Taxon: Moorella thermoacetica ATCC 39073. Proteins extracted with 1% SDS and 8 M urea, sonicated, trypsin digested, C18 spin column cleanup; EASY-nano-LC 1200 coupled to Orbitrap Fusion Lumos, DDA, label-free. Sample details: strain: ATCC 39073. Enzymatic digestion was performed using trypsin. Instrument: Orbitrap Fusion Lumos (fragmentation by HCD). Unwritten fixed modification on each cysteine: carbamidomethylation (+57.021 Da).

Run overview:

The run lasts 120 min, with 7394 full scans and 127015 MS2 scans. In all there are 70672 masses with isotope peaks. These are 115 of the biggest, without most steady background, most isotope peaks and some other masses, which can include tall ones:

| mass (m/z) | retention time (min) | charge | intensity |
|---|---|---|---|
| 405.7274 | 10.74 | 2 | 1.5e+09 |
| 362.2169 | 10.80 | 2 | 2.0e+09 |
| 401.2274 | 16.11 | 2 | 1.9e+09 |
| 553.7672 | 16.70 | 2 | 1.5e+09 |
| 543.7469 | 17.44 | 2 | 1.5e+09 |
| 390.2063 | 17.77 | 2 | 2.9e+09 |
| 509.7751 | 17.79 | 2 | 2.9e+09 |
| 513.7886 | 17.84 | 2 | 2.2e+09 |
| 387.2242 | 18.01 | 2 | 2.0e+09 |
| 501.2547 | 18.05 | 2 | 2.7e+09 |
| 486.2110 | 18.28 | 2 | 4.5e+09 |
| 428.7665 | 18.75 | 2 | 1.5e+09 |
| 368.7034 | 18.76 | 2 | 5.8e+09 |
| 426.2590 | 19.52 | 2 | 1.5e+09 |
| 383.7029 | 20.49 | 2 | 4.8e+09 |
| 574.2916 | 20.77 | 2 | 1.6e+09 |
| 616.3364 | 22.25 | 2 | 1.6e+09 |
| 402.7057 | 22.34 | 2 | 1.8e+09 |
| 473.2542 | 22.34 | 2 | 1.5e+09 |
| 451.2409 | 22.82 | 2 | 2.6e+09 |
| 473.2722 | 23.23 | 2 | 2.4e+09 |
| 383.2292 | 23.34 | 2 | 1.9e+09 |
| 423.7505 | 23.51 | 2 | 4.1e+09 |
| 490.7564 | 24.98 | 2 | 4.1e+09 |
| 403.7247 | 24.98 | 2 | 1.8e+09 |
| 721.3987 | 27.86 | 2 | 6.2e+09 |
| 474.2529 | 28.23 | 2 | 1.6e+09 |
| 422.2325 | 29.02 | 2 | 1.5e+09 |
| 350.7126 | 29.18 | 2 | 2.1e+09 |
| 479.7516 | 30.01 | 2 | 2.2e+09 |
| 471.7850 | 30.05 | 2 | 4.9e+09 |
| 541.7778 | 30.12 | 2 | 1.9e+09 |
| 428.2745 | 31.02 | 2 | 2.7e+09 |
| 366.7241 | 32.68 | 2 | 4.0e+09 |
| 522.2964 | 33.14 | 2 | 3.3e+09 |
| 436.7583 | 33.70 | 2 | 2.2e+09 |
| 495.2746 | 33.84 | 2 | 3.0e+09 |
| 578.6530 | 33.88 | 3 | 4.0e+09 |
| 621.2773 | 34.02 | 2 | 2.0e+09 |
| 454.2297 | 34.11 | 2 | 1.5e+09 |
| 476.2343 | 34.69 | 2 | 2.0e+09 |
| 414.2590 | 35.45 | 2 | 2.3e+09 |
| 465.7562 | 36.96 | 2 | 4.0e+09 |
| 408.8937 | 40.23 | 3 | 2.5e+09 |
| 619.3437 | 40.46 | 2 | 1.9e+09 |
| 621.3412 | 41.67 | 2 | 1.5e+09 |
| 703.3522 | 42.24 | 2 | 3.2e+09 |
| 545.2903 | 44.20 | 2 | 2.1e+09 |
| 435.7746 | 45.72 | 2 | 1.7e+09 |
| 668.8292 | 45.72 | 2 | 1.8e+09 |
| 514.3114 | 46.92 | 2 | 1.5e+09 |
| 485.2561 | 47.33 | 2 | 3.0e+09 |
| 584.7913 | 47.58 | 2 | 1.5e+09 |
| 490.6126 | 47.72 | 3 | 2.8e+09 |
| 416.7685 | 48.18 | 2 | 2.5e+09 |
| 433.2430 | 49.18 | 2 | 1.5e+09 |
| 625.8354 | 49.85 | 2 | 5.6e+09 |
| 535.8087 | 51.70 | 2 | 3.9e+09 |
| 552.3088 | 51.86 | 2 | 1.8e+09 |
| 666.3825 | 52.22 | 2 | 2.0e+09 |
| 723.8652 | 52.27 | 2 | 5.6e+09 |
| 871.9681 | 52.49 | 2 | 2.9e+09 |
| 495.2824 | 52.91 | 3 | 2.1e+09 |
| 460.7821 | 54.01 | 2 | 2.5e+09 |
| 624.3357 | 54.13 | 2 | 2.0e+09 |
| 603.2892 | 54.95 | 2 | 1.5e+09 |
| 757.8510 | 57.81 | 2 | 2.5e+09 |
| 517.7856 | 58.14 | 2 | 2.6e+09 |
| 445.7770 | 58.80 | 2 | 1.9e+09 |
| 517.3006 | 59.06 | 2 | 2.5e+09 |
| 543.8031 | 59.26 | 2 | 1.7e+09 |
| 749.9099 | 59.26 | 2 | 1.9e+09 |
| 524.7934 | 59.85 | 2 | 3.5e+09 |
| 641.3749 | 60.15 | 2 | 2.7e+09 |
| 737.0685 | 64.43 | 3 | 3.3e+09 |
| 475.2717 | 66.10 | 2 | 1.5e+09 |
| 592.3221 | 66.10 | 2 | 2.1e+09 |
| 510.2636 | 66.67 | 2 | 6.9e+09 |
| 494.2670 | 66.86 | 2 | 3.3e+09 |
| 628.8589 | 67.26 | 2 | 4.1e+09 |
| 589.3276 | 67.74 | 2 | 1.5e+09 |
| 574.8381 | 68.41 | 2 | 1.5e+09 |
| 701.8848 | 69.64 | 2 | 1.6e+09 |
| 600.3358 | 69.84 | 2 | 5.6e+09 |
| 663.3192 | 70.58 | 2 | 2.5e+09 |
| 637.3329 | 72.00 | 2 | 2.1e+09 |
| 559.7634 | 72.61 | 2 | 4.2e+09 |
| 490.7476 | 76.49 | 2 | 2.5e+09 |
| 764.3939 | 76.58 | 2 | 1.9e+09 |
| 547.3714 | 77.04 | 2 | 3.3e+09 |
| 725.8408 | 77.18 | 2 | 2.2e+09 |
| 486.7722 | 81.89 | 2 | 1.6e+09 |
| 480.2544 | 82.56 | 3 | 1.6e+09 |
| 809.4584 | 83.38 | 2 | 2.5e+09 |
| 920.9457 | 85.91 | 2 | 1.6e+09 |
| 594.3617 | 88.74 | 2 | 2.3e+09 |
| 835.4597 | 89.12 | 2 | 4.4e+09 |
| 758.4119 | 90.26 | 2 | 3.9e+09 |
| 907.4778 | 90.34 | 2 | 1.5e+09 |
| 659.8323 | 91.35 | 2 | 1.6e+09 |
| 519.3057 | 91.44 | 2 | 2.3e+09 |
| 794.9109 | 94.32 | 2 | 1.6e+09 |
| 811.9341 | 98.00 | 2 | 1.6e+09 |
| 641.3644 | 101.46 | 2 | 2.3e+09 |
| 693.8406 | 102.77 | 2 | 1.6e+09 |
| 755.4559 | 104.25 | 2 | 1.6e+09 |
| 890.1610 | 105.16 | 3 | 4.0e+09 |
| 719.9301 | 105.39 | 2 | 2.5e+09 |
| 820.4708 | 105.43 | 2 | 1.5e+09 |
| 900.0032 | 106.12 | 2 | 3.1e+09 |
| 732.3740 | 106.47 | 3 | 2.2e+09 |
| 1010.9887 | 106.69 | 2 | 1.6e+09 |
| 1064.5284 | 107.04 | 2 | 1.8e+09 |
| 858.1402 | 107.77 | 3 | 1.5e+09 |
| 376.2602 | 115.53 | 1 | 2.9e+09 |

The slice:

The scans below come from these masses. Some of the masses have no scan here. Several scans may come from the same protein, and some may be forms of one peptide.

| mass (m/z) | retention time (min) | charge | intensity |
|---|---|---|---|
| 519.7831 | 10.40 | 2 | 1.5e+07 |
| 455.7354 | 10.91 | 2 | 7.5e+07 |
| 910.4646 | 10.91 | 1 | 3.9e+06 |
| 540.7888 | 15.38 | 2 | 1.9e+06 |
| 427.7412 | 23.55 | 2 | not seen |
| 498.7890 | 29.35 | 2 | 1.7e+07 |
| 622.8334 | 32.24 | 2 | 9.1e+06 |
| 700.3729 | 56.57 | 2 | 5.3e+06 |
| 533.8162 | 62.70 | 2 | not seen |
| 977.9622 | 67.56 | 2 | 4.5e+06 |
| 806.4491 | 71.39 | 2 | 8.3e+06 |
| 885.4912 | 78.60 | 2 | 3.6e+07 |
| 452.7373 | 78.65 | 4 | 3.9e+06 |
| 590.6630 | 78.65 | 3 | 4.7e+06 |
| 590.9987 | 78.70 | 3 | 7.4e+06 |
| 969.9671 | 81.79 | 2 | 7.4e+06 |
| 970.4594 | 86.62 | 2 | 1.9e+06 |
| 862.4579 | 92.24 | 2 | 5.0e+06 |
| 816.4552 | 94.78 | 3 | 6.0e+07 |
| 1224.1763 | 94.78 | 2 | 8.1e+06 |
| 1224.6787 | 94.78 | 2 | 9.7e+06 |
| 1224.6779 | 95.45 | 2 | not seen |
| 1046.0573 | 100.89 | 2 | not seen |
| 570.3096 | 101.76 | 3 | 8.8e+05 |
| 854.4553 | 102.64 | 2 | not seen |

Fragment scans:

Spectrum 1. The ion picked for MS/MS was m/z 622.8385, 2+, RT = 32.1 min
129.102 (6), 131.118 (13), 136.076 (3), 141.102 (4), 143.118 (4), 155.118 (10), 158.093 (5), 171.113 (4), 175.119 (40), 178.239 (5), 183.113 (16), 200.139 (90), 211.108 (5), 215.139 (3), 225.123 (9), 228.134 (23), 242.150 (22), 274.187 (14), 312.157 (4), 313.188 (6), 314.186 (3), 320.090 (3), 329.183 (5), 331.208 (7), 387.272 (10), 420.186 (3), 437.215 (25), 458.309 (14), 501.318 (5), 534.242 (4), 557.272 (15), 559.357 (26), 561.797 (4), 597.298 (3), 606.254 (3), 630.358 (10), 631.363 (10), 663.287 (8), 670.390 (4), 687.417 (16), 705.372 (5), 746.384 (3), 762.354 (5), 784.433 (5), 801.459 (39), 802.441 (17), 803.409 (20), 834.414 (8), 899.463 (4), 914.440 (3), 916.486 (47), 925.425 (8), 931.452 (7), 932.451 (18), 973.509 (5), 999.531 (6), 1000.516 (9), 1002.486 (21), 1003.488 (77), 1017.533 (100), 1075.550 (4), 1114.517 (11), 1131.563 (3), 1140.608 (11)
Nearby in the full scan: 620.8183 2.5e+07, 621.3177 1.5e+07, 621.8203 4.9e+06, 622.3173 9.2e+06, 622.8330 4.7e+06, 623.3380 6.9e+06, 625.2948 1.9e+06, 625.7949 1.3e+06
Sequence: NLTDNQTAIVR, 90%
From: Methylenetetrahydrofolate reductase (Moth_1191, Q2RJ84)
Peak identities: y1 at 175.119 | y2 at 274.187 | y3 at 387.272 | y4 at 458.309 | y5 at 559.357 | y6 at 687.417 | y7 at 801.459 | y8 at 916.486 | y9 at 1017.533 | b2 at 228.134 | b3 at 329.183 | y1-NH3 at 158.093 | y6-NH3 at 670.390 | y7-NH3 at 784.433 | y8-NH3 at 899.463 | y9-H2O at 999.531 | y9-NH3 at 1000.516 | b2-NH3 at 211.108 | b3-NH3 at 312.157 | a2 at 200.139 | int. LT at 215.139

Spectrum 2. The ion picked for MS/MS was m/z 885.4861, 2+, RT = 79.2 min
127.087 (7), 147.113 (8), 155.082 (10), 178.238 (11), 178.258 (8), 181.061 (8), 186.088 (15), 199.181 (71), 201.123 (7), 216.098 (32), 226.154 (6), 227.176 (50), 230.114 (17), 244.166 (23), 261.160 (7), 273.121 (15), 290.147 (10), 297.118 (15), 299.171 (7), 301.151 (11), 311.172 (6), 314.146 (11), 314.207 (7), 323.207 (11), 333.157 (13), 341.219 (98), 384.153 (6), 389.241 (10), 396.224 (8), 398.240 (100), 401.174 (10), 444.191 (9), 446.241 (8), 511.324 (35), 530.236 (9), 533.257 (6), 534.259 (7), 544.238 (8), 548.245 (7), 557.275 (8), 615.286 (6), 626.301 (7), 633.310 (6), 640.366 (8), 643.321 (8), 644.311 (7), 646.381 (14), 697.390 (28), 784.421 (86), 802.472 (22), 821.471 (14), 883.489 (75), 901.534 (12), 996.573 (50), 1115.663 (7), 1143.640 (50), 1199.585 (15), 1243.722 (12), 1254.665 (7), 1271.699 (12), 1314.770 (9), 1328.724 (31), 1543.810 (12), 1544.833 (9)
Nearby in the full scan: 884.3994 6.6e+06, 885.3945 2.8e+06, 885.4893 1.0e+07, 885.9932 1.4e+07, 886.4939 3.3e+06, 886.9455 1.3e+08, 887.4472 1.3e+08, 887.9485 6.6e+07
Sequence: ILSQGQFLVSGEIGPPK, 90%
From: Methylenetetrahydrofolate reductase (Moth_1191, Q2RJ84)
Peak identities: y1 at 147.113 | y2 at 244.166 | y3 at 341.219 | y4 at 398.240 | y5 at 511.324 | y6 at 640.366 | y7 at 697.390 | y8 at 784.421 | y9 at 883.489 | y10 at 996.573 | y11 at 1143.640 | y12 at 1271.699 | y13 at 1328.724 | y15 at 1543.810 | b2 at 227.176 | b3 at 314.207 | y2-H2O at 226.154 | y3-H2O at 323.207 | y12-NH3 at 1254.665 | a2 at 199.181 | int. GP-CO at 127.087 | int. GP at 155.082 | int. QG at 186.088 | int. LS at 201.123 | int. SQ at 216.098 | int. FL at 261.160 | int. SQG at 273.121 | int. QGQ at 314.146 | int. GQF at 333.157 | int. GQFL at 446.241

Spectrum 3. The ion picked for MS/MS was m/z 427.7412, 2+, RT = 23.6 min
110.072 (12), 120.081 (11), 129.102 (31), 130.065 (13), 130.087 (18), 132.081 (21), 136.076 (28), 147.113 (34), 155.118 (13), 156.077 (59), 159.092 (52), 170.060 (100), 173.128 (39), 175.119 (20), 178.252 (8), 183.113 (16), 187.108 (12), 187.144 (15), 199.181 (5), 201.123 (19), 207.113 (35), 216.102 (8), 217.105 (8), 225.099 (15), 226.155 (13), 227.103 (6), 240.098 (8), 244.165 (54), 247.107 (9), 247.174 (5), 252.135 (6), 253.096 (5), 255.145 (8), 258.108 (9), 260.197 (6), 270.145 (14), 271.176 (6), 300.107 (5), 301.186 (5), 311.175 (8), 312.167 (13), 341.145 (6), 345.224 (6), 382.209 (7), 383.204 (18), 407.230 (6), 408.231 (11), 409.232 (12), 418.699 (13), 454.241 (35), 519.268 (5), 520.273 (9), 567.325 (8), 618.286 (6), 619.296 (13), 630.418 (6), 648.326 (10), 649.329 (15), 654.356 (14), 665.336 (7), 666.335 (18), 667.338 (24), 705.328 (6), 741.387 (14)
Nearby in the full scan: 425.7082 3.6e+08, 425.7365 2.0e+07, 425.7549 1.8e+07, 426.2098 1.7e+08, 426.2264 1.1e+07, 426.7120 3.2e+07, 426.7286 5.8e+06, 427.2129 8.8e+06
Sequence: LSSIAAGVH, 99%
From: Methylenetetrahydrofolate reductase (Moth_1191, Q2RJ84)
Peak identities: y1 at 156.077 | y2 at 255.145 | y3 at 312.167 | y4 at 383.204 | y5 at 454.241 | y6 at 567.325 | y7 at 654.356 | y8 at 741.387 | b2 at 201.123 | b2-H2O at 183.113 | b3-H2O at 270.145 | a2 at 173.128 | immonium H at 110.072

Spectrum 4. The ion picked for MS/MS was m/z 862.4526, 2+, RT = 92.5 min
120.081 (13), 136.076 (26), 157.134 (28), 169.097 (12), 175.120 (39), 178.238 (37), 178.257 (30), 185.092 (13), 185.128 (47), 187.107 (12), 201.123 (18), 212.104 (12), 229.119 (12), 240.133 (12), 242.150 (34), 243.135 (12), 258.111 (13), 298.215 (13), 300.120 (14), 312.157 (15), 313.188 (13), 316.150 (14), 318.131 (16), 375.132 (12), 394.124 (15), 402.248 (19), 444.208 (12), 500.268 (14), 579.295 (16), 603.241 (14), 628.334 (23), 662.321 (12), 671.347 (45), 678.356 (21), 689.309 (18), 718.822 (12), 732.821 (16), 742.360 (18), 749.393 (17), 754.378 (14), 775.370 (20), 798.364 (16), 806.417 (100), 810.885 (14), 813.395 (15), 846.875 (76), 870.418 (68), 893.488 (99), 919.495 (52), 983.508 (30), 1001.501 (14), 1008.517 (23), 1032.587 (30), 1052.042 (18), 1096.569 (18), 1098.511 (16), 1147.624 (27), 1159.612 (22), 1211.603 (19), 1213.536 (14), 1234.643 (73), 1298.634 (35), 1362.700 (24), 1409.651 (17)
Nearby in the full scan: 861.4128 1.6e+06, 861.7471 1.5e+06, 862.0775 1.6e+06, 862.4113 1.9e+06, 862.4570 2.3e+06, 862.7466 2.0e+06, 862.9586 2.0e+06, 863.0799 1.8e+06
Sequence: IALQSDLLGAYSLGM[Oxidation]R, 45%; or IAIQSDLLGAYSLGM[Oxidation]R, 45%
Mass alone cannot separate the I and L versions.
From: Methylenetetrahydrofolate reductase (Moth_1191, Q2RJ84)
Peak identities under the best match: y1 at 175.120 | y5 at 579.295 | y6 at 742.360 | y7 at 813.395 | y8 at 870.418 | y9 at 983.508 | y10 at 1096.569 | y11 at 1211.603 | y12 at 1298.634 | b2 at 185.128 | b3 at 298.215 | b6 at 628.334 | y6-CH4SO at 678.356 | y7-CH4SO at 749.393 | y8-CH4SO at 806.417 | y10-CH4SO at 1032.587 | y12-CH4SO at 1234.643 | y13-CH4SO at 1362.700 | a2 at 157.134 | int. LGA at 242.150 | int. ALQ at 313.188 | int. SDL at 316.150 | int. LQSD at 444.208 | immonium Y at 136.076

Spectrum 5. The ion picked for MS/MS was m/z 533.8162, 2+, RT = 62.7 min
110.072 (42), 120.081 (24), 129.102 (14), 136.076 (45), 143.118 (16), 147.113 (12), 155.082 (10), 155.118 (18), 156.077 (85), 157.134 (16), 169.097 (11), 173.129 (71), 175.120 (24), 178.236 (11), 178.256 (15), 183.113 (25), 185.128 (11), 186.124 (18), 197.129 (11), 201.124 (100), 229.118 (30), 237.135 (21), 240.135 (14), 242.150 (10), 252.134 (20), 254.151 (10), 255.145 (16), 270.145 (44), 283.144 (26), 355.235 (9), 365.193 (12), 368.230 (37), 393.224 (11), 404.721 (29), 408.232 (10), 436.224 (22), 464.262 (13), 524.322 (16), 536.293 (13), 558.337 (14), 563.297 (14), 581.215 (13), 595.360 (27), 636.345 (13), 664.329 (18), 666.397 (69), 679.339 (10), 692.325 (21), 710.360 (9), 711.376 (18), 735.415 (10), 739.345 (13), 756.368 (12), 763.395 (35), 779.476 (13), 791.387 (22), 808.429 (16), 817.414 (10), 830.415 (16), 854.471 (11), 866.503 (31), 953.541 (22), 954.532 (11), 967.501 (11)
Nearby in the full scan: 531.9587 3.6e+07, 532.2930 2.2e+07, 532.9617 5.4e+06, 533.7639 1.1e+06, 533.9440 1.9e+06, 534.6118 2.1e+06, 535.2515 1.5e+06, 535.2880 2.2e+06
Compared with scan 3, this peptide measures about 212.15 Da heavier. The peaks in common include scan 3's b2. Moved by the same mass: scan 3's y1 to 368.230 (y3 here), y3 to 524.322 (y5 here), y4 to 595.360 (y6 here), y5 to 666.397 (y7 here), y6 to 779.476 (y8 here).
Sequence: LSSIAAGVHVL, 99%
From: Methylenetetrahydrofolate reductase (Moth_1191, Q2RJ84)
Peak identities: y3 at 368.230 | y5 at 524.322 | y6 at 595.360 | y7 at 666.397 | y8 at 779.476 | y9 at 866.503 | y10 at 953.541 | b2 at 201.124 | b2-H2O at 183.113 | b3-H2O at 270.145 | a2 at 173.129 | int. AGVH at 365.193 | int. GVHV at 393.224 | immonium H at 110.072

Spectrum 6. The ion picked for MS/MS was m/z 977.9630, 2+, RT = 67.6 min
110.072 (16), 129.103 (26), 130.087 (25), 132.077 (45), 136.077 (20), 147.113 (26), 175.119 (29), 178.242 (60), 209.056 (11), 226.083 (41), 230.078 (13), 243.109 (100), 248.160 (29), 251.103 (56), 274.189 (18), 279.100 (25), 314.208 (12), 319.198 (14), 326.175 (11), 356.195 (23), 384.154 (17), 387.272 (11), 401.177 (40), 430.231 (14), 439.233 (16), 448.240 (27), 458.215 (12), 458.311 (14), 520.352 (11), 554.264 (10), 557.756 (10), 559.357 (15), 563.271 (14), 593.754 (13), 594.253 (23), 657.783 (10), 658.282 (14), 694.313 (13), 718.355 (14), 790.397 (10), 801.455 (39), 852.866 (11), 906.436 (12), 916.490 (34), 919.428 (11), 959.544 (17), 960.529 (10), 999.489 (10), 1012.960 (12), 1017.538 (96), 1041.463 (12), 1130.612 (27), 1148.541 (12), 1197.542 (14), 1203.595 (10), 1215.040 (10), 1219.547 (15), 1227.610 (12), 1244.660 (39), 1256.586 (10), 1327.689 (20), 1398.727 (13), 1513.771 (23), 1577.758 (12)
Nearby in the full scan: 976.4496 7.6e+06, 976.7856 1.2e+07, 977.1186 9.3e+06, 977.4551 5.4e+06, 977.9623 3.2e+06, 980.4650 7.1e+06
Against scan 1, the neutral mass is about 710.25 Da heavier. Shared peaks include scan 1's y1, y2, y3, y4, y5, y7, y8 and y9.
Sequence: DYVDAM[Oxidation]NLTDNQTAIVR, 99%
From: Methylenetetrahydrofolate reductase (Moth_1191, Q2RJ84)
Peak identities: y1 at 175.119 | y2 at 274.189 | y3 at 387.272 | y4 at 458.311 | y5 at 559.357 | y7 at 801.455 | y8 at 916.490 | y9 at 1017.538 | y10 at 1130.612 | y11 at 1244.660 | y14 at 1577.758 | b2 at 279.100 | y14-CH4SO at 1513.771 | a2 at 251.103 | immonium Y at 136.077

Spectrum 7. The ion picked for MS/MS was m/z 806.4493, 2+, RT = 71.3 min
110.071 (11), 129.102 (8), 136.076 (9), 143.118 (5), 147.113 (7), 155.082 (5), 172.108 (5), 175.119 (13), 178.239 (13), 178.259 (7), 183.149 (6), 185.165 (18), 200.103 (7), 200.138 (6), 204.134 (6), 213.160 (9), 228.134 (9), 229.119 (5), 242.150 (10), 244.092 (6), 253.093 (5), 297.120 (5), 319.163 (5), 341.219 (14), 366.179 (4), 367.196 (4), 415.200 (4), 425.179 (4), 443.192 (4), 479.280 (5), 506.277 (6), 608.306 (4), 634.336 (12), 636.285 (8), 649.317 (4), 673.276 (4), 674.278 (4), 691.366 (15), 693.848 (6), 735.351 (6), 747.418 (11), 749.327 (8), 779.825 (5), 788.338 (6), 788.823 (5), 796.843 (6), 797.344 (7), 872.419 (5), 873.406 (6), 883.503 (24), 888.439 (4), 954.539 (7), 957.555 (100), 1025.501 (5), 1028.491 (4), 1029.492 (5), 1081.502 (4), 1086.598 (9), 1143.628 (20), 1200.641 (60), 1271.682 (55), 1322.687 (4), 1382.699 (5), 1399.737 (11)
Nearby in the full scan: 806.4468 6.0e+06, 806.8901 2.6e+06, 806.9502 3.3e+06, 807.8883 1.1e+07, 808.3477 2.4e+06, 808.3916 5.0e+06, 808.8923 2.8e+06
Sequence: VLQAGGEPIIQMTVR, 99%
From: Methylenetetrahydrofolate reductase (Moth_1191, Q2RJ84)
Peak identities: y1 at 175.119 | y4 at 506.277 | y5 at 634.336 | y6 at 747.418 | y8 at 957.555 | y8 2+ at 479.280 | y9 at 1086.598 | y10 at 1143.628 | y11 at 1200.641 | y12 at 1271.682 | y13 at 1399.737 | b2 at 213.160 | b3 at 341.219 | y13-NH3 at 1382.699 | y13-H2O 2+ at 691.366 | a2 at 185.165 | int. QA-CO at 172.108 | int. QA at 200.103 | int. LQ at 242.150 | int. GGE at 244.092

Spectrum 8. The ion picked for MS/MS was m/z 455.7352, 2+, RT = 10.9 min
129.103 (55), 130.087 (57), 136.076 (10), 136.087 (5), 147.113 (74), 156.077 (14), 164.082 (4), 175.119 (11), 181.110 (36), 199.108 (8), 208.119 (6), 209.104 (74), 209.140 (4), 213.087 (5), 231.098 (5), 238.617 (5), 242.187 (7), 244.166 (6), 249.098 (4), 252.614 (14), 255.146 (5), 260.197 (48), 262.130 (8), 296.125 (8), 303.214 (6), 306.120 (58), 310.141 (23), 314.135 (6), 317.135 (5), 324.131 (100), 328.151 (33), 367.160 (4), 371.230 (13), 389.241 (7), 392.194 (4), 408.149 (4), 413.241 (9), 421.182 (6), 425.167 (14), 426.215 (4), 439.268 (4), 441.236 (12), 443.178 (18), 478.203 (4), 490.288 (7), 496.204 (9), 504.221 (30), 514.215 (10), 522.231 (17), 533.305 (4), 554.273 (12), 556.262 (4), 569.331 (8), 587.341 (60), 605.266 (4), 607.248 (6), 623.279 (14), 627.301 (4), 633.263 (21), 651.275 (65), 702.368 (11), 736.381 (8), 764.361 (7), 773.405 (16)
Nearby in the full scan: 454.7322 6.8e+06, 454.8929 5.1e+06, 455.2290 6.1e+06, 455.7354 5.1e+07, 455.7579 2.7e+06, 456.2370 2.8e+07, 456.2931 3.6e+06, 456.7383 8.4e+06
Sequence: HADPTEIK, 99%
From: Methylenetetrahydrofolate reductase (Moth_1191, Q2RJ84)
Peak identities: y1 at 147.113 | y2 at 260.197 | y3 at 389.241 | y4 at 490.288 | y5 at 587.341 | y6 at 702.368 | y7 at 773.405 | b2 at 209.104 | b3 at 324.131 | b4 at 421.182 | b5 at 522.231 | b6 at 651.275 | b7 at 764.361 | y1-H2O at 129.103 | y1-NH3 at 130.087 | y2-H2O at 242.187 | y3-H2O at 371.230 | y5-H2O at 569.331 | b3-H2O at 306.120 | b5-H2O at 504.221 | b5-H2O 2+ at 252.614 | b6-H2O at 633.263 | b6-H2O 2+ at 317.135 | a2 at 181.110 | a6 at 623.279 | int. PT at 199.108 | int. DP at 213.087 | int. TE at 231.098 | int. DPT-H2O at 296.125 | int. PTE-H2O at 310.141 | int. DPT at 314.135 | int. PTE at 328.151 | int. PTEI at 441.236 | int. DPTE at 443.178

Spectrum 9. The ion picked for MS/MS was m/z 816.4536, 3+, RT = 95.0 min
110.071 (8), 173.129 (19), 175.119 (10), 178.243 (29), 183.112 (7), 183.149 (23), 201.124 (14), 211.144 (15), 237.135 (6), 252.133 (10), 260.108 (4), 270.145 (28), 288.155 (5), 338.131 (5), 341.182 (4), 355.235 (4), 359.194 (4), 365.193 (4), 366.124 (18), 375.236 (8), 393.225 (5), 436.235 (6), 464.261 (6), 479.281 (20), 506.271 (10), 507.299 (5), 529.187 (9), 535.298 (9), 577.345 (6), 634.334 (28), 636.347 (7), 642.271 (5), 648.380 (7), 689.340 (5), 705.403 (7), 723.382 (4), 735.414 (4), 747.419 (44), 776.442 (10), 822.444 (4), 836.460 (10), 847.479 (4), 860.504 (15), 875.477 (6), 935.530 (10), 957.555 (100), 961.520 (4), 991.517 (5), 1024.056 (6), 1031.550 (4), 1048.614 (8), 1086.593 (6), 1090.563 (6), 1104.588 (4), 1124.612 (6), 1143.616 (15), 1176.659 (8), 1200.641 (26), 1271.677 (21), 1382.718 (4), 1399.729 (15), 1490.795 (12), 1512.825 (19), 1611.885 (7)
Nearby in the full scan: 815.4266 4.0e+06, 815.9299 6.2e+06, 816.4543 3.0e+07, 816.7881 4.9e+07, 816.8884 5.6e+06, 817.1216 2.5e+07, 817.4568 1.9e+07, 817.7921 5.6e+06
Relative to scan 7, the neutral mass is about 835.45 Da heavier. The peaks in common include that scan's y6, y8, y8 2+, y9, y10, y11, y12 and y13. Moved by the same mass: that scan's b2 to 1048.614 (b11 here), b3 to 1176.659 (b12 here).
Sequence: LSSIAAGVHVLQAGGEPIIQMTVR, 99%
From: Methylenetetrahydrofolate reductase (Moth_1191, Q2RJ84)
Peak identities: y1 at 175.119 | y3 at 375.236 | y4 at 506.271 | y5 at 634.334 | y6 at 747.419 | y7 at 860.504 | y8 at 957.555 | y8 2+ at 479.281 | y9 at 1086.593 | y10 at 1143.616 | y11 at 1200.641 | y12 at 1271.677 | y12 2+ at 636.347 | y13 at 1399.729 | y14 at 1512.825 | y15 at 1611.885 | y20 2+ at 1024.056 | b2 at 201.124 | b3 at 288.155 | b9 at 836.460 | b10 at 935.530 | b11 at 1048.614 | b12 at 1176.659 | b16 at 1490.795 | y13-NH3 at 1382.718 | b2-H2O at 183.112 | b3-H2O at 270.145 | a2 at 173.129 | int. PI-CO at 183.149 | int. PI at 211.144 | int. VH at 237.135 | int. QM at 260.108 | int. IIQ at 355.235 | int. SSIA at 359.194 | int. AGVH at 365.193 | int. GVHV at 393.225 | immonium H at 110.071

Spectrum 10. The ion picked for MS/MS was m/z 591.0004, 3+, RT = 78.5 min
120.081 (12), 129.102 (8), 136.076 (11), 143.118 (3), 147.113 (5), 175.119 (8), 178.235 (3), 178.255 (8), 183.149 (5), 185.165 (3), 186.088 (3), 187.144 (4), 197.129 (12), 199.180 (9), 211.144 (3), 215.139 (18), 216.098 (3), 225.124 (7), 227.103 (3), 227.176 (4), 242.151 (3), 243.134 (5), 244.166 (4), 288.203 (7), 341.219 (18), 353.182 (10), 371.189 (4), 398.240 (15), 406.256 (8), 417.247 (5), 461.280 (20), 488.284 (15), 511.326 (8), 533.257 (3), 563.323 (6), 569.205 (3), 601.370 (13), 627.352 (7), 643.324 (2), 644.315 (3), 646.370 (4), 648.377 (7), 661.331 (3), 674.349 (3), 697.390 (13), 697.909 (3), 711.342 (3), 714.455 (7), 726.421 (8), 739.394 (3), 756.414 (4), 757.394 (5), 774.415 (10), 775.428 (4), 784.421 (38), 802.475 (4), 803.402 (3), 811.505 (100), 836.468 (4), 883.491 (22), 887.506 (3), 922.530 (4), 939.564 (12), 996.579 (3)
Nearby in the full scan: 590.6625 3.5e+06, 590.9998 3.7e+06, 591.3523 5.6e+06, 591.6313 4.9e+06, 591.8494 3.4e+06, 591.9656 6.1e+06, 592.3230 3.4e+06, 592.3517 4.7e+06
Sequence: ILSQGQFLVSGEIGPPK with an M+1 precursor, 99%
From: Methylenetetrahydrofolate reductase (Moth_1191, Q2RJ84)
Peak identities: y1 at 147.113 | y2 at 244.166 | y3 at 341.219 | y4 at 398.240 | y5 at 511.326 | y7 at 697.390 | y8 at 784.421 | y9 at 883.491 | y10 at 996.579 | b2 at 227.176 | b6 at 627.352 | b7 at 774.415 | b8 at 887.506 | y1-H2O at 129.102 | y11-H2O 2+ at 563.323 | b7-H2O at 756.414 | b7-NH3 at 757.394 | a2 at 199.180 | immonium F at 120.081

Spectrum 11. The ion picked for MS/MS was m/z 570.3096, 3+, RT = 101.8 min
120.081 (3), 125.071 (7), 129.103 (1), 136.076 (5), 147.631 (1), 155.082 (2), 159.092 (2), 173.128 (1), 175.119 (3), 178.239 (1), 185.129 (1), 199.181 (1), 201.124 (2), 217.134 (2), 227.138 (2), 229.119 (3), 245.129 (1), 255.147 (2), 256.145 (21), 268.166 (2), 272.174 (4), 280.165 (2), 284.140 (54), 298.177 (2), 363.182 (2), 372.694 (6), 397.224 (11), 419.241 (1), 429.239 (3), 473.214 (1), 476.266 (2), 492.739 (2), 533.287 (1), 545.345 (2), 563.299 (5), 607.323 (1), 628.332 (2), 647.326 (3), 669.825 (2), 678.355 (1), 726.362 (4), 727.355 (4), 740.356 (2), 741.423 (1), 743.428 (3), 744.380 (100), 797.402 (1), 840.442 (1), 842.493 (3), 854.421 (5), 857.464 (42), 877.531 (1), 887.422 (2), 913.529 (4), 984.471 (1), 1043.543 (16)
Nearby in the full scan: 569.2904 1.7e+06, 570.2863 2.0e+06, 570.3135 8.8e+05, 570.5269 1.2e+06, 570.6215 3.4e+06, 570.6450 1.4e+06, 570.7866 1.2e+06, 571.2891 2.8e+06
Sequence: IALQSDLLGAYSLGMR with an M+1 precursor, 45%; or IAIQSDLLGAYSLGMR with an M+1 precursor, 45%
Mass alone cannot separate the I and L versions.
From: Methylenetetrahydrofolate reductase (Moth_1191, Q2RJ84)
Peak identities under the best match: y1 at 175.119 | y3 at 363.182 | y4 at 476.266 | y5 at 563.299 | y6 at 726.362 | y7 at 797.402 | y8 at 854.421 | b2 at 185.129 | b6 at 628.332 | b7 at 741.423 | immonium Y at 136.076

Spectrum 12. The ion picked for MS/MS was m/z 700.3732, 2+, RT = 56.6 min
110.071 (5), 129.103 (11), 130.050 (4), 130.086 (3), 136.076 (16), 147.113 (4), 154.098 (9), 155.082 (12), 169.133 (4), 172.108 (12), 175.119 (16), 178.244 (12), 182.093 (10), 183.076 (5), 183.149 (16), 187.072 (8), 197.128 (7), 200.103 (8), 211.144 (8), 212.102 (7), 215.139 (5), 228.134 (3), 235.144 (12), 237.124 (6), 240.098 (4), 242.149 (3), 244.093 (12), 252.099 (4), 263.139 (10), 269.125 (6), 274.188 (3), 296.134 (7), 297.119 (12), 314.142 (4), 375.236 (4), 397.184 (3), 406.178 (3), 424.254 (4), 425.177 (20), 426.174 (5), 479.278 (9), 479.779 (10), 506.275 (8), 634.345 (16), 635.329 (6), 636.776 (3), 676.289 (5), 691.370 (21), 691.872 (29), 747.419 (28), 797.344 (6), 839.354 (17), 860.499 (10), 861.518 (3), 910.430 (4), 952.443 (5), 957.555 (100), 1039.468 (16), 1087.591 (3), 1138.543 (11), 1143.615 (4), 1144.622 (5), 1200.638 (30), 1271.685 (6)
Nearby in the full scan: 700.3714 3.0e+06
Relative to scan 7, the neutral mass is about 212.15 Da lighter. Recurring here: that scan's y4, y5, y6, y8, y8 2+, y10, y11 and y12.
Sequence: QAGGEPIIQMTVR, 99%
From: Methylenetetrahydrofolate reductase (Moth_1191, Q2RJ84)
Peak identities: y1 at 175.119 | y2 at 274.188 | y3 at 375.236 | y4 at 506.275 | y5 at 634.345 | y6 at 747.419 | y7 at 860.499 | y8 at 957.555 | y8 2+ at 479.278 | y10 at 1143.615 | y11 at 1200.638 | y12 at 1271.685 | b2 at 200.103 | b4 at 314.142 | b2-H2O at 182.093 | b2-NH3 at 183.076 | b3-NH3 at 240.098 | b4-H2O at 296.134 | b4-NH3 at 297.119 | b5-H2O at 425.177 | a2 at 172.108 | p-H2O 2+ at 691.370 | int. PI-CO at 183.149 | int. GE at 187.072 | int. PI at 211.144 | int. IQ at 242.149 | int. GGE at 244.093 | y8 2+ iso1 at 479.779 | p-H2O 2+ iso1 at 691.872 | y10 iso1 at 1144.622

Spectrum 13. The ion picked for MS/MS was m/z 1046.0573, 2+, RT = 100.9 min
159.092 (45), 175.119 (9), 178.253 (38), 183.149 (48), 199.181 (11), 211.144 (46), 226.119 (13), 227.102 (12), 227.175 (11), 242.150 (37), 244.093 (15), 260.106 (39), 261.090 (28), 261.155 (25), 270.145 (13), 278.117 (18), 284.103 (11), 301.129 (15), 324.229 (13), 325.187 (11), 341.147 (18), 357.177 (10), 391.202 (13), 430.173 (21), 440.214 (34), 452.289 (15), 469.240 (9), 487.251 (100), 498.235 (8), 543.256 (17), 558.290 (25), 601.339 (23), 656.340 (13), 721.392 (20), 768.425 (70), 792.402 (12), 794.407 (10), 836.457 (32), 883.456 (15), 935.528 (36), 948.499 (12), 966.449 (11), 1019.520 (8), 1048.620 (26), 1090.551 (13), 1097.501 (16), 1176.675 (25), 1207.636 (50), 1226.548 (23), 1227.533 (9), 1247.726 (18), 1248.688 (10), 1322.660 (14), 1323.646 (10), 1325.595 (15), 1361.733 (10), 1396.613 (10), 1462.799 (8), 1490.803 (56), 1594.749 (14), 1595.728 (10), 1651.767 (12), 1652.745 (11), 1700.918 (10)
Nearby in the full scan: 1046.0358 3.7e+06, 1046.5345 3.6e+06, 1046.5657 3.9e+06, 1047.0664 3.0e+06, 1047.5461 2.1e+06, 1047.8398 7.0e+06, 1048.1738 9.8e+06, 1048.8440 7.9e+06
Relative to scan 9, the neutral mass is about 356.24 Da lighter. Shared peaks include scan 9's b9, b10, b11, b12 and b16.
Sequence: LSSIAAGVHVLQAGGEPIIQM, 90%
From: Methylenetetrahydrofolate reductase (Moth_1191, Q2RJ84)
Peak identities: y2 at 278.117 | y3 at 391.202 | y5 at 601.339 | b9 at 836.457 | b10 at 935.528 | b11 at 1048.620 | b12 at 1176.675 | b13 at 1247.726 | b15 at 1361.733 | b16 at 1490.803 | b18 at 1700.918 | y2-H2O at 260.106 | y2-NH3 at 261.090 | y4-NH3 at 487.251 | b3-H2O at 270.145 | a16 at 1462.799 | int. GGE at 244.093 | int. PII at 324.229 | int. GGEP at 341.147 | int. PIIQ at 452.289

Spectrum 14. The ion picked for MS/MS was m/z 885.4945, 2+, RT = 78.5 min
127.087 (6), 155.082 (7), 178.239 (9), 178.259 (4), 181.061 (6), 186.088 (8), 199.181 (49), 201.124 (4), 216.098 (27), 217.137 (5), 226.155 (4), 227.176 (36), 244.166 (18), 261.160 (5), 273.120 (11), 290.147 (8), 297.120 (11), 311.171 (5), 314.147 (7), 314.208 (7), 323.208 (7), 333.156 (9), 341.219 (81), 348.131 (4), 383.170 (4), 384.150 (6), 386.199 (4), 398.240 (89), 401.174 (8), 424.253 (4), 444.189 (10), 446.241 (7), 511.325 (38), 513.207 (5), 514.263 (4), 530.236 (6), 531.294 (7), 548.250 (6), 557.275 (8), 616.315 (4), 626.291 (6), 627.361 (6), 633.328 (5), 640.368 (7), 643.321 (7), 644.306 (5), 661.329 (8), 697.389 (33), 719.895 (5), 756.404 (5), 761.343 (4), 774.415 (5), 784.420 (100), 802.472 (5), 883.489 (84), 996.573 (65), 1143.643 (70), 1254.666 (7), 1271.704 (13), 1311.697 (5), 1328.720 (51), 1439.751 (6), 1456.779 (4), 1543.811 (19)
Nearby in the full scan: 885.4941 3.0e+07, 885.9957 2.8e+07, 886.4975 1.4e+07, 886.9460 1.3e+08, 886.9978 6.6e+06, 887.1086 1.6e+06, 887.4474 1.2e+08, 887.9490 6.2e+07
Same precursor as scan 2. The peaks in common include scan 2's y7, y8, y9, y10, y11, y12, y13 and y15.
Sequence: ILSQGQFLVSGEIGPPK, 99%
From: Methylenetetrahydrofolate reductase (Moth_1191, Q2RJ84)
Peak identities: y2 at 244.166 | y3 at 341.219 | y4 at 398.240 | y5 at 511.325 | y6 at 640.368 | y7 at 697.389 | y8 at 784.420 | y9 at 883.489 | y10 at 996.573 | y11 at 1143.643 | y12 at 1271.704 | y13 at 1328.720 | y14 at 1456.779 | y15 at 1543.811 | b2 at 227.176 | b3 at 314.208 | b7 at 774.415 | y2-H2O at 226.155 | y3-H2O at 323.208 | y12-NH3 at 1254.666 | y13-NH3 at 1311.697 | y14-NH3 at 1439.751 | y14-H2O 2+ at 719.895 | b4-H2O at 424.253 | b7-H2O at 756.404 | a2 at 199.181 | int. GP-CO at 127.087 | int. GP at 155.082 | int. QG at 186.088 | int. LS at 201.124 | int. SQ at 216.098 | int. FL at 261.160 | int. SQG at 273.120 | int. QGQ at 314.147 | int. GQF at 333.156 | int. GQFL at 446.241

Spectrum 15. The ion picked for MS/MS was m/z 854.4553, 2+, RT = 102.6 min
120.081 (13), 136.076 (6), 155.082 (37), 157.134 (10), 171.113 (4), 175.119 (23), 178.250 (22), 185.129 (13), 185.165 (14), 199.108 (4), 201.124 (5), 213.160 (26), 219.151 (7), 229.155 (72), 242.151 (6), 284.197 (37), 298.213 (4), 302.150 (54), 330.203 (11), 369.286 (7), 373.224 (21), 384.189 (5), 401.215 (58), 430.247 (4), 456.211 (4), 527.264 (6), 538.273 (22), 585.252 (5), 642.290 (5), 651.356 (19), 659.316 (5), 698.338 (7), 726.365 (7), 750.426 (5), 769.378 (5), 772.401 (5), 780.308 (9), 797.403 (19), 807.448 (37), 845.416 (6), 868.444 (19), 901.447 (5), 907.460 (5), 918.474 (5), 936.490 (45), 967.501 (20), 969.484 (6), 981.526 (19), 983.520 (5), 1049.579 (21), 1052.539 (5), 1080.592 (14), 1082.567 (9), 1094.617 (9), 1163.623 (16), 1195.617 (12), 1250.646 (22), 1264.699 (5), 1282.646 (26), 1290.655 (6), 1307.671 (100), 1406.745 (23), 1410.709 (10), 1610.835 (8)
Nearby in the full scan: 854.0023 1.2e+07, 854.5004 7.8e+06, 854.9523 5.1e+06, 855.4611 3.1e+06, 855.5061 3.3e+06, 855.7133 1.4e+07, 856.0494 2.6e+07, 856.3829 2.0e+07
Sequence: IALQSDLLGAYSLGMR, 45%; or IAIQSDLLGAYSLGMR, 45%
Mass alone cannot separate the I and L versions.
From: Methylenetetrahydrofolate reductase (Moth_1191, Q2RJ84)
Peak identities under the best match: y1 at 175.119 | y6 at 726.365 | y7 at 797.403 | y9 at 967.501 | y10 at 1080.592 | y11 at 1195.617 | y12 at 1282.646 | y13 at 1410.709 | b2 at 185.129 | b3 at 298.213 | a2 at 157.134 | immonium Y at 136.076

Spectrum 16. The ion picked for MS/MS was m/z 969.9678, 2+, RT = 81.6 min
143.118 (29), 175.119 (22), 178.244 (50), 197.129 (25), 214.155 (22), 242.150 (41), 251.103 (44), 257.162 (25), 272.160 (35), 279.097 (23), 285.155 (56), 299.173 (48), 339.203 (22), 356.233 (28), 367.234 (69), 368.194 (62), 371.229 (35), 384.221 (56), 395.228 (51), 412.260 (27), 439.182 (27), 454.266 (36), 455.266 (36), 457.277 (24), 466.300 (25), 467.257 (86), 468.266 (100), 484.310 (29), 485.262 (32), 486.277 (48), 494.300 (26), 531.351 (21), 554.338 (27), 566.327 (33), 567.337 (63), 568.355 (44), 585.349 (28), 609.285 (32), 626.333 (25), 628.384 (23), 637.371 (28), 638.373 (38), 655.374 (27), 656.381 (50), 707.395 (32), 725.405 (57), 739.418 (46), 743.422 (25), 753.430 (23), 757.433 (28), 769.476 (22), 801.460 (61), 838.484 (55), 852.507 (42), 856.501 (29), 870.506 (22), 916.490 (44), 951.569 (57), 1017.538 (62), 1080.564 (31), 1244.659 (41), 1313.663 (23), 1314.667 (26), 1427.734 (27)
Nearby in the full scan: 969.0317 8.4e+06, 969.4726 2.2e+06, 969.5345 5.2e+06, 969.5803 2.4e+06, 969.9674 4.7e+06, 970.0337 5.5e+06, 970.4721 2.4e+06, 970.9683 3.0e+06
Relative to scan 6, this peptide measures about 15.99 Da lighter. Shared peaks include scan 6's b2, y1, y7, y8, y9 and y11.
Sequence: DYVDAMNLTDNQTAIVR, 90%
From: Methylenetetrahydrofolate reductase (Moth_1191, Q2RJ84)
Peak identities: y1 at 175.119 | y7 at 801.460 | y8 at 916.490 | y9 at 1017.538 | y11 at 1244.659 | b2 at 279.097 | y2-NH3 at 257.162 | a2 at 251.103

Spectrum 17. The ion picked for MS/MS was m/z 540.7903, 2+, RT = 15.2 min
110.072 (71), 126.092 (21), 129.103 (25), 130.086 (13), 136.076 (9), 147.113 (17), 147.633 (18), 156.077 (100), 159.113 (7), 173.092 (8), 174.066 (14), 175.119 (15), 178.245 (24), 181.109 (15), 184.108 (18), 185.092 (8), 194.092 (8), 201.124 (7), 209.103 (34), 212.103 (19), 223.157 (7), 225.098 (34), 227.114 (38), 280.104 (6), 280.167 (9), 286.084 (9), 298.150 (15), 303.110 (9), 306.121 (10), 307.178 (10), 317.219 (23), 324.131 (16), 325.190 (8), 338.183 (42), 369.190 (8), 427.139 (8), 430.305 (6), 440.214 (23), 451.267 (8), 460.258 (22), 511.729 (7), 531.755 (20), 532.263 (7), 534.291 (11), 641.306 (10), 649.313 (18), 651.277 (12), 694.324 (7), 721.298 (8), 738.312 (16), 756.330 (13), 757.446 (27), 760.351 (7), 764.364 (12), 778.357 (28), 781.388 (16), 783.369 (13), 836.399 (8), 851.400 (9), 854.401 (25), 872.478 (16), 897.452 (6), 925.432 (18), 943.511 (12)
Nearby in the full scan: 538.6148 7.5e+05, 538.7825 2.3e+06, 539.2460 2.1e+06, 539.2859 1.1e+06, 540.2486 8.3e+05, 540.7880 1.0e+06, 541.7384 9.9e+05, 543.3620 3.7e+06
Relative to scan 8, the neutral mass is about 170.11 Da heavier. Shared peaks include scan 8's b2, b3, b6, b7 and y1. Shifted by that mass: scan 8's y2 to 430.305 (y3 here), y5 to 757.446 (y6 here), y6 to 872.478 (y7 here), y7 to 943.511 (y8 here).
Sequence: HADPTEIK[Acetyl]K, 90%
From: Methylenetetrahydrofolate reductase (Moth_1191, Q2RJ84)
Peak identities: y1 at 147.113 | y2 at 317.219 | y3 at 430.305 | y6 at 757.446 | y7 at 872.478 | y8 at 943.511 | b2 at 209.103 | b3 at 324.131 | b6 at 651.277 | b7 at 764.364 | y1-H2O at 129.103 | y1-NH3 at 130.086 | b3-H2O at 306.121 | a2 at 181.109 | immonium H at 110.072 | immonium K(ac)-NH3 at 126.092

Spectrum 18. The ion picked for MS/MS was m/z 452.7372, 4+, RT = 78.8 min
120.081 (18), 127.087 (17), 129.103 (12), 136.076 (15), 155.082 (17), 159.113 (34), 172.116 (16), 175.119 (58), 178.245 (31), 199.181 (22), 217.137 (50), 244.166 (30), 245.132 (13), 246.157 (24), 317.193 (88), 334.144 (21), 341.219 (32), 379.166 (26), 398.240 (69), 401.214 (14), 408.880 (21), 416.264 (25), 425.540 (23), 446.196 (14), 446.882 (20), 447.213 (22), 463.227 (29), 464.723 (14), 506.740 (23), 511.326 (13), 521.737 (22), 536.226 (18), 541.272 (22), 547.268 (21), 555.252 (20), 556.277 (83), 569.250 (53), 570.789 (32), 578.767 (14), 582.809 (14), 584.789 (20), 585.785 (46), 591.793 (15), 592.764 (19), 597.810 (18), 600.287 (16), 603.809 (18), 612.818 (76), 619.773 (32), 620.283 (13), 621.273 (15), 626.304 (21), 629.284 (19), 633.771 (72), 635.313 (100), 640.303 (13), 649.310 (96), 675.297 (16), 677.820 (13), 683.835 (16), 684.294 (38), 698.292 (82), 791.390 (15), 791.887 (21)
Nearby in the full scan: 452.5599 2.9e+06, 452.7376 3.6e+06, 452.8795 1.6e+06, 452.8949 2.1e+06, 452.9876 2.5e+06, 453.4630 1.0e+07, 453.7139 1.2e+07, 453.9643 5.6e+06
Sequence: ILSQGQFLVSGEIGPPK with a calcium ion in place of two protons (+37.947 Da) (unlocalised), 40%
From: Methylenetetrahydrofolate reductase (Moth_1191, Q2RJ84), if the peptide is right
Peak identities: y2 at 244.166 | y3 at 341.219 | y4 at 398.240 | y5 at 511.326 | y13 2+ at 683.835 | y15 2+ at 791.390 | y1-H2O at 129.103 | a2 at 199.181 | immonium F at 120.081 | y15 2+ iso1 at 791.887

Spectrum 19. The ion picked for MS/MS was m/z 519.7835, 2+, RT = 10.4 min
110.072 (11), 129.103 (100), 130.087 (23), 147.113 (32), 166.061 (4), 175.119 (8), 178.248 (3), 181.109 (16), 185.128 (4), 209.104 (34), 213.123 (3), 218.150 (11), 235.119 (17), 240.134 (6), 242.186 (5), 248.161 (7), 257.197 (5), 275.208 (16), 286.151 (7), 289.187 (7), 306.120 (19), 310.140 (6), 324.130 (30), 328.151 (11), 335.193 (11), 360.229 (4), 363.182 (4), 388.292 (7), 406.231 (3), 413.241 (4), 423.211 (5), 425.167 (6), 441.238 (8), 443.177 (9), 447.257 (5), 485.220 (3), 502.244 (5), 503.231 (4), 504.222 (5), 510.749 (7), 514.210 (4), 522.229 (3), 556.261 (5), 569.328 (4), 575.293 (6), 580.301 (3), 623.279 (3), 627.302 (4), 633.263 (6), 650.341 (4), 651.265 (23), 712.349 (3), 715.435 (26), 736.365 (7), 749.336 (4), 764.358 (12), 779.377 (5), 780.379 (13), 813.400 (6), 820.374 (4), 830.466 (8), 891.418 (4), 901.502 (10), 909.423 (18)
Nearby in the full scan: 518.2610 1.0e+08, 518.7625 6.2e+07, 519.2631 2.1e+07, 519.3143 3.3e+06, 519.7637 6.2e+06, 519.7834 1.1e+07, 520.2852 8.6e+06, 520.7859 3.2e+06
Relative to scan 17, this peptide measures about 42.01 Da lighter. Shared peaks include scan 17's b2, b3, b7 and y1. Moved by the same mass: that scan's y2 to 275.208, y3 to 388.292, y6 to 715.435, y7 to 830.466, y8 to 901.502.
Sequence: HADPTEIKK, 99%
From: Methylenetetrahydrofolate reductase (Moth_1191, Q2RJ84)
Peak identities: y1 at 147.113 | y2 at 275.208 | y3 at 388.292 | y6 at 715.435 | y7 at 830.466 | y8 at 901.502 | b2 at 209.104 | b3 at 324.130 | b5 at 522.229 | b7 at 764.358 | y1-H2O at 129.103 | y1-NH3 at 130.087 | y2-H2O at 257.197 | b3-H2O at 306.120 | b5-H2O at 504.222 | b6-H2O at 633.263 | a2 at 181.109 | a7 at 736.365 | int. IK at 242.186 | int. PTE-H2O at 310.140 | int. PTE at 328.151 | int. PTEI at 441.238 | int. DPTE at 443.177 | int. PTEIK at 569.328 | immonium H at 110.072

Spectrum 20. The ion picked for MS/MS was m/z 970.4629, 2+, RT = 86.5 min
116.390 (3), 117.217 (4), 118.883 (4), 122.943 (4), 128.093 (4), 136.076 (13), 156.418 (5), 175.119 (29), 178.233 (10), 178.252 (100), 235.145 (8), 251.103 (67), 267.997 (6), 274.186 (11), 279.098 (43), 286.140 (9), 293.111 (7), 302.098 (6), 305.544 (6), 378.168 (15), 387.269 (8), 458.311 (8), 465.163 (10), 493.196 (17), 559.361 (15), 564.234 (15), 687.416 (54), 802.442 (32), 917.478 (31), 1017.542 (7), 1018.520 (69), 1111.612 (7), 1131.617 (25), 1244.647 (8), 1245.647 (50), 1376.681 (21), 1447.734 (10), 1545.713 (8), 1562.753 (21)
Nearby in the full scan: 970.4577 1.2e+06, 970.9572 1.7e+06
Compared with scan 16, this peptide measures about 0.99 Da heavier. Recurring here: that scan's b2 and y1. Shifted by that mass: that scan's y7 to 802.442, y8 to 917.478, y9 to 1018.520, y11 to 1245.647.
Sequence: DYVDAMNLTDN[Deamidated]QTAIVR, 95%
From: Methylenetetrahydrofolate reductase (Moth_1191, Q2RJ84)
Peak identities: y1 at 175.119 | y2 at 274.186 | y3 at 387.269 | y4 at 458.311 | y5 at 559.361 | y6 at 687.416 | y7 at 802.442 | y8 at 917.478 | y9 at 1018.520 | y10 at 1131.617 | y11 at 1245.647 | y12 at 1376.681 | y13 at 1447.734 | y14 at 1562.753 | b2 at 279.098 | b3 at 378.168 | b4 at 493.196 | b5 at 564.234 | y14-NH3 at 1545.713 | a2 at 251.103 | int. VDA at 286.140 | immonium Y at 136.076

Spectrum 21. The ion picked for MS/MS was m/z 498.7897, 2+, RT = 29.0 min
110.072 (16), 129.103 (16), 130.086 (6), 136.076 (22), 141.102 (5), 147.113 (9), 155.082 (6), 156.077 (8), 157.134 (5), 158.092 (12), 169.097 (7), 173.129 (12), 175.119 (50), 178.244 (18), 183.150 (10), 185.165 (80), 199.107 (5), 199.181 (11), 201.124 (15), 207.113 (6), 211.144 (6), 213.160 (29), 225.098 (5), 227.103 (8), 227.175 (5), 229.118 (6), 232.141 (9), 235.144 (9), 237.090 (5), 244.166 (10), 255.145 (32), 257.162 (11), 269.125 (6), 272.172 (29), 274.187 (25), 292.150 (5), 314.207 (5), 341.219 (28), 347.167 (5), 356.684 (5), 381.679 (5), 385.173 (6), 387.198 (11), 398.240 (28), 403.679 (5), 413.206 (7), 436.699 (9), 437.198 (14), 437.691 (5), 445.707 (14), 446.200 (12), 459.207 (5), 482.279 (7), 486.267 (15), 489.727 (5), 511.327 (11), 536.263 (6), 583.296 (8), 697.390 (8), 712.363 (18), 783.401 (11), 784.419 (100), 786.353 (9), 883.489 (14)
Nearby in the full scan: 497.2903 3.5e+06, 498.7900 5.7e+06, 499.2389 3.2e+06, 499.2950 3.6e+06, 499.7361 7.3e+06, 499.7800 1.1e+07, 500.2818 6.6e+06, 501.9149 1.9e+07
Relative to scan 2, this peptide measures about 773.39 Da lighter. The peaks in common include that scan's y1, y2, y3, y4, y5, y7, y8 and y9.
Sequence: LVSGEIGPPK, 99%
From: Methylenetetrahydrofolate reductase (Moth_1191, Q2RJ84)
Peak identities: y1 at 147.113 | y2 at 244.166 | y3 at 341.219 | y4 at 398.240 | y5 at 511.327 | y7 at 697.390 | y8 at 784.419 | y9 at 883.489 | b2 at 213.160 | y1-H2O at 129.103 | y1-NH3 at 130.086 | a2 at 185.165

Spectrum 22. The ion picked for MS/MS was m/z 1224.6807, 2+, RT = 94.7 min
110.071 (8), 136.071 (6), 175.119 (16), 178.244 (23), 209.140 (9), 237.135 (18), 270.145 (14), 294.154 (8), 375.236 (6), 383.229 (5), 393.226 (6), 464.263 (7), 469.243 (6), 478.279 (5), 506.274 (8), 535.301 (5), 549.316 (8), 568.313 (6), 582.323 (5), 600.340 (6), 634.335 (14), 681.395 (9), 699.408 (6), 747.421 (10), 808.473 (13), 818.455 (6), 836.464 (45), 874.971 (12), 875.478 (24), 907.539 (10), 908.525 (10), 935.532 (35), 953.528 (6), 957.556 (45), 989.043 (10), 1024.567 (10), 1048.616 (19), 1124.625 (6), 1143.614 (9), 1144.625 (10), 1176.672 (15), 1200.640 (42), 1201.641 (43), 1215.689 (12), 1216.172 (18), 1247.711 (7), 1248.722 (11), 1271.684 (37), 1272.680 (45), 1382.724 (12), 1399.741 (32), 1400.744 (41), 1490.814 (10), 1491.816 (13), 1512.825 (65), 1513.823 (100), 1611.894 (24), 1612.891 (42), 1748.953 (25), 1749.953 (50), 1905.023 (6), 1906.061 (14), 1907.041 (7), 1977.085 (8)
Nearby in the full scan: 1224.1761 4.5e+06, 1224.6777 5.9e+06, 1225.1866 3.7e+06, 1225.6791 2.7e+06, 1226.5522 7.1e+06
Sequence: LSSIAAGVHVLQAGGEPIIQMTVR with an M+1 precursor, 99%
From: Methylenetetrahydrofolate reductase (Moth_1191, Q2RJ84)
Peak identities: y1 at 175.119 | y3 at 375.236 | y4 at 506.274 | y5 at 634.335 | y6 at 747.421 | y8 at 957.556 | y10 at 1143.614 | y11 at 1200.640 | y12 at 1271.684 | y13 at 1399.741 | y14 at 1512.825 | y15 at 1611.894 | y16 at 1748.953 | y16 2+ at 874.971 | y18 at 1905.023 | b7 at 600.340 | b8 at 699.408 | b9 at 836.464 | b10 at 935.532 | b11 at 1048.616 | b12 at 1176.672 | b13 at 1247.711 | b16 at 1490.814 | y13-NH3 at 1382.724 | b3-H2O at 270.145 | b4-H2O at 383.229 | b7-H2O at 582.323 | b8-H2O at 681.395 | b9-H2O at 818.455 | a9 at 808.473 | a10 at 907.539 | int. VH-CO at 209.140 | int. VH at 237.135 | int. GVH at 294.154 | int. GVHV at 393.226 | int. HVLQ at 478.279 | immonium H at 110.071 | y16 2+ iso1 at 875.478 | y10 iso1 at 1144.625 | y11 iso1 at 1201.641 | b13 iso1 at 1248.722 | y12 iso1 at 1272.680 | y13 iso1 at 1400.744 | b16 iso1 at 1491.816 | y14 iso1 at 1513.823 | y15 iso1 at 1612.891 | y16 iso1 at 1749.953

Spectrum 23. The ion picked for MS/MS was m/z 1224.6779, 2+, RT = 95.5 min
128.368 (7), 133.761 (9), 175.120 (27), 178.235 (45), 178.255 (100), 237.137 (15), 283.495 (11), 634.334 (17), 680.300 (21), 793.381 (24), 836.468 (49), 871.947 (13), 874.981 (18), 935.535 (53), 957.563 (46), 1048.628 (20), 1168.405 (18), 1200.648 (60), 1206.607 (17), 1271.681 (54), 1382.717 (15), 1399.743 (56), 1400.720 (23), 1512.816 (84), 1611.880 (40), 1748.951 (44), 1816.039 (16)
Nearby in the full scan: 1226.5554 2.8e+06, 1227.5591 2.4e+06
Sequence: LSSIAAGVHVLQAGGEPIIQMTVR with an M+1 precursor, 90%
From: Methylenetetrahydrofolate reductase (Moth_1191, Q2RJ84)
Peak identities: y1 at 175.120 | y5 at 634.334 | y8 at 957.563 | y11 at 1200.648 | y12 at 1271.681 | y13 at 1399.743 | y14 at 1512.816 | y15 at 1611.880 | y16 at 1748.951 | y16 2+ at 874.981 | b9 at 836.468 | b10 at 935.535 | b11 at 1048.628 | y13-NH3 at 1382.717 | int. VH at 237.137

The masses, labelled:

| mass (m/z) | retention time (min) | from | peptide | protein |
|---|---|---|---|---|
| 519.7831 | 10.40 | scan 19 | HADPTEIKK | Methylenetetrahydrofolate reductase (Q2RJ84) |
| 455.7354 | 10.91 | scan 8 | HADPTEIK | Methylenetetrahydrofolate reductase (Q2RJ84) |
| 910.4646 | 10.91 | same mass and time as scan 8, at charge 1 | HADPTEIK | Methylenetetrahydrofolate reductase (Q2RJ84) |
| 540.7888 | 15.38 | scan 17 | HADPTEIK[Acetyl]K | Methylenetetrahydrofolate reductase (Q2RJ84) |
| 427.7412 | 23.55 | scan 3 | LSSIAAGVH | Methylenetetrahydrofolate reductase (Q2RJ84) |
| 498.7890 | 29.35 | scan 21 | LVSGEIGPPK | Methylenetetrahydrofolate reductase (Q2RJ84) |
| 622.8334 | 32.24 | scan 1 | NLTDNQTAIVR | Methylenetetrahydrofolate reductase (Q2RJ84) |
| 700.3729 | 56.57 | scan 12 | QAGGEPIIQMTVR | Methylenetetrahydrofolate reductase (Q2RJ84) |
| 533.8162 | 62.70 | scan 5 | LSSIAAGVHVL | Methylenetetrahydrofolate reductase (Q2RJ84) |
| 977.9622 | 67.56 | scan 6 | DYVDAM[Oxidation]NLTDNQTAIVR | Methylenetetrahydrofolate reductase (Q2RJ84) |
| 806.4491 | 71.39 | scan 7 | VLQAGGEPIIQMTVR | Methylenetetrahydrofolate reductase (Q2RJ84) |
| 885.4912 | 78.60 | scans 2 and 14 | ILSQGQFLVSGEIGPPK | Methylenetetrahydrofolate reductase (Q2RJ84) |
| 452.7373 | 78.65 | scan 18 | ILSQGQFLVSGEIGPPK + a calcium ion in place of two protons (+37.947 Da) (site open) (only a guess) | Methylenetetrahydrofolate reductase (Q2RJ84), if the peptide is right |
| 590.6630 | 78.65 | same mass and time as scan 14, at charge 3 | ILSQGQFLVSGEIGPPK | Methylenetetrahydrofolate reductase (Q2RJ84) |
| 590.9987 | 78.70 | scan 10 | ILSQGQFLVSGEIGPPK with an M+1 precursor | Methylenetetrahydrofolate reductase (Q2RJ84) |
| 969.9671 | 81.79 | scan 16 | DYVDAMNLTDNQTAIVR | Methylenetetrahydrofolate reductase (Q2RJ84) |
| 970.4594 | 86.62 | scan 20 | DYVDAMNLTDN[Deamidated]QTAIVR | Methylenetetrahydrofolate reductase (Q2RJ84) |
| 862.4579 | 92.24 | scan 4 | IALQSDLLGAYSLGM[Oxidation]R (I or L uncertain) | Methylenetetrahydrofolate reductase (Q2RJ84) |
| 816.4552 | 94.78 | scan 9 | LSSIAAGVHVLQAGGEPIIQMTVR | Methylenetetrahydrofolate reductase (Q2RJ84) |
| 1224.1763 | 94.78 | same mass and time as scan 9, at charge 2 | LSSIAAGVHVLQAGGEPIIQMTVR | Methylenetetrahydrofolate reductase (Q2RJ84) |
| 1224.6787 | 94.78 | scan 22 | LSSIAAGVHVLQAGGEPIIQMTVR with an M+1 precursor | Methylenetetrahydrofolate reductase (Q2RJ84) |
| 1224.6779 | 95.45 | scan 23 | LSSIAAGVHVLQAGGEPIIQMTVR with an M+1 precursor | Methylenetetrahydrofolate reductase (Q2RJ84) |
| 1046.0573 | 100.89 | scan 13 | LSSIAAGVHVLQAGGEPIIQM | Methylenetetrahydrofolate reductase (Q2RJ84) |
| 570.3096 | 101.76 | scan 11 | IALQSDLLGAYSLGMR with an M+1 precursor (I or L uncertain) | Methylenetetrahydrofolate reductase (Q2RJ84) |
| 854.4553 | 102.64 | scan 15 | IALQSDLLGAYSLGMR (I or L uncertain) | Methylenetetrahydrofolate reductase (Q2RJ84) |

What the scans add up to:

- Scans 1, 2, 3, 4, 5, 6, 7, 8, 9, 10, 11, 12, 13, 14, 15, 16, 17, 19, 20, 21, 22 and 23: 13 peptides of Methylenetetrahydrofolate reductase (Moth_1191, Q2RJ84). These scans cover residues 9-34, 41-81 and 86-101 of its 306 residues. Scan 18 may belong here too.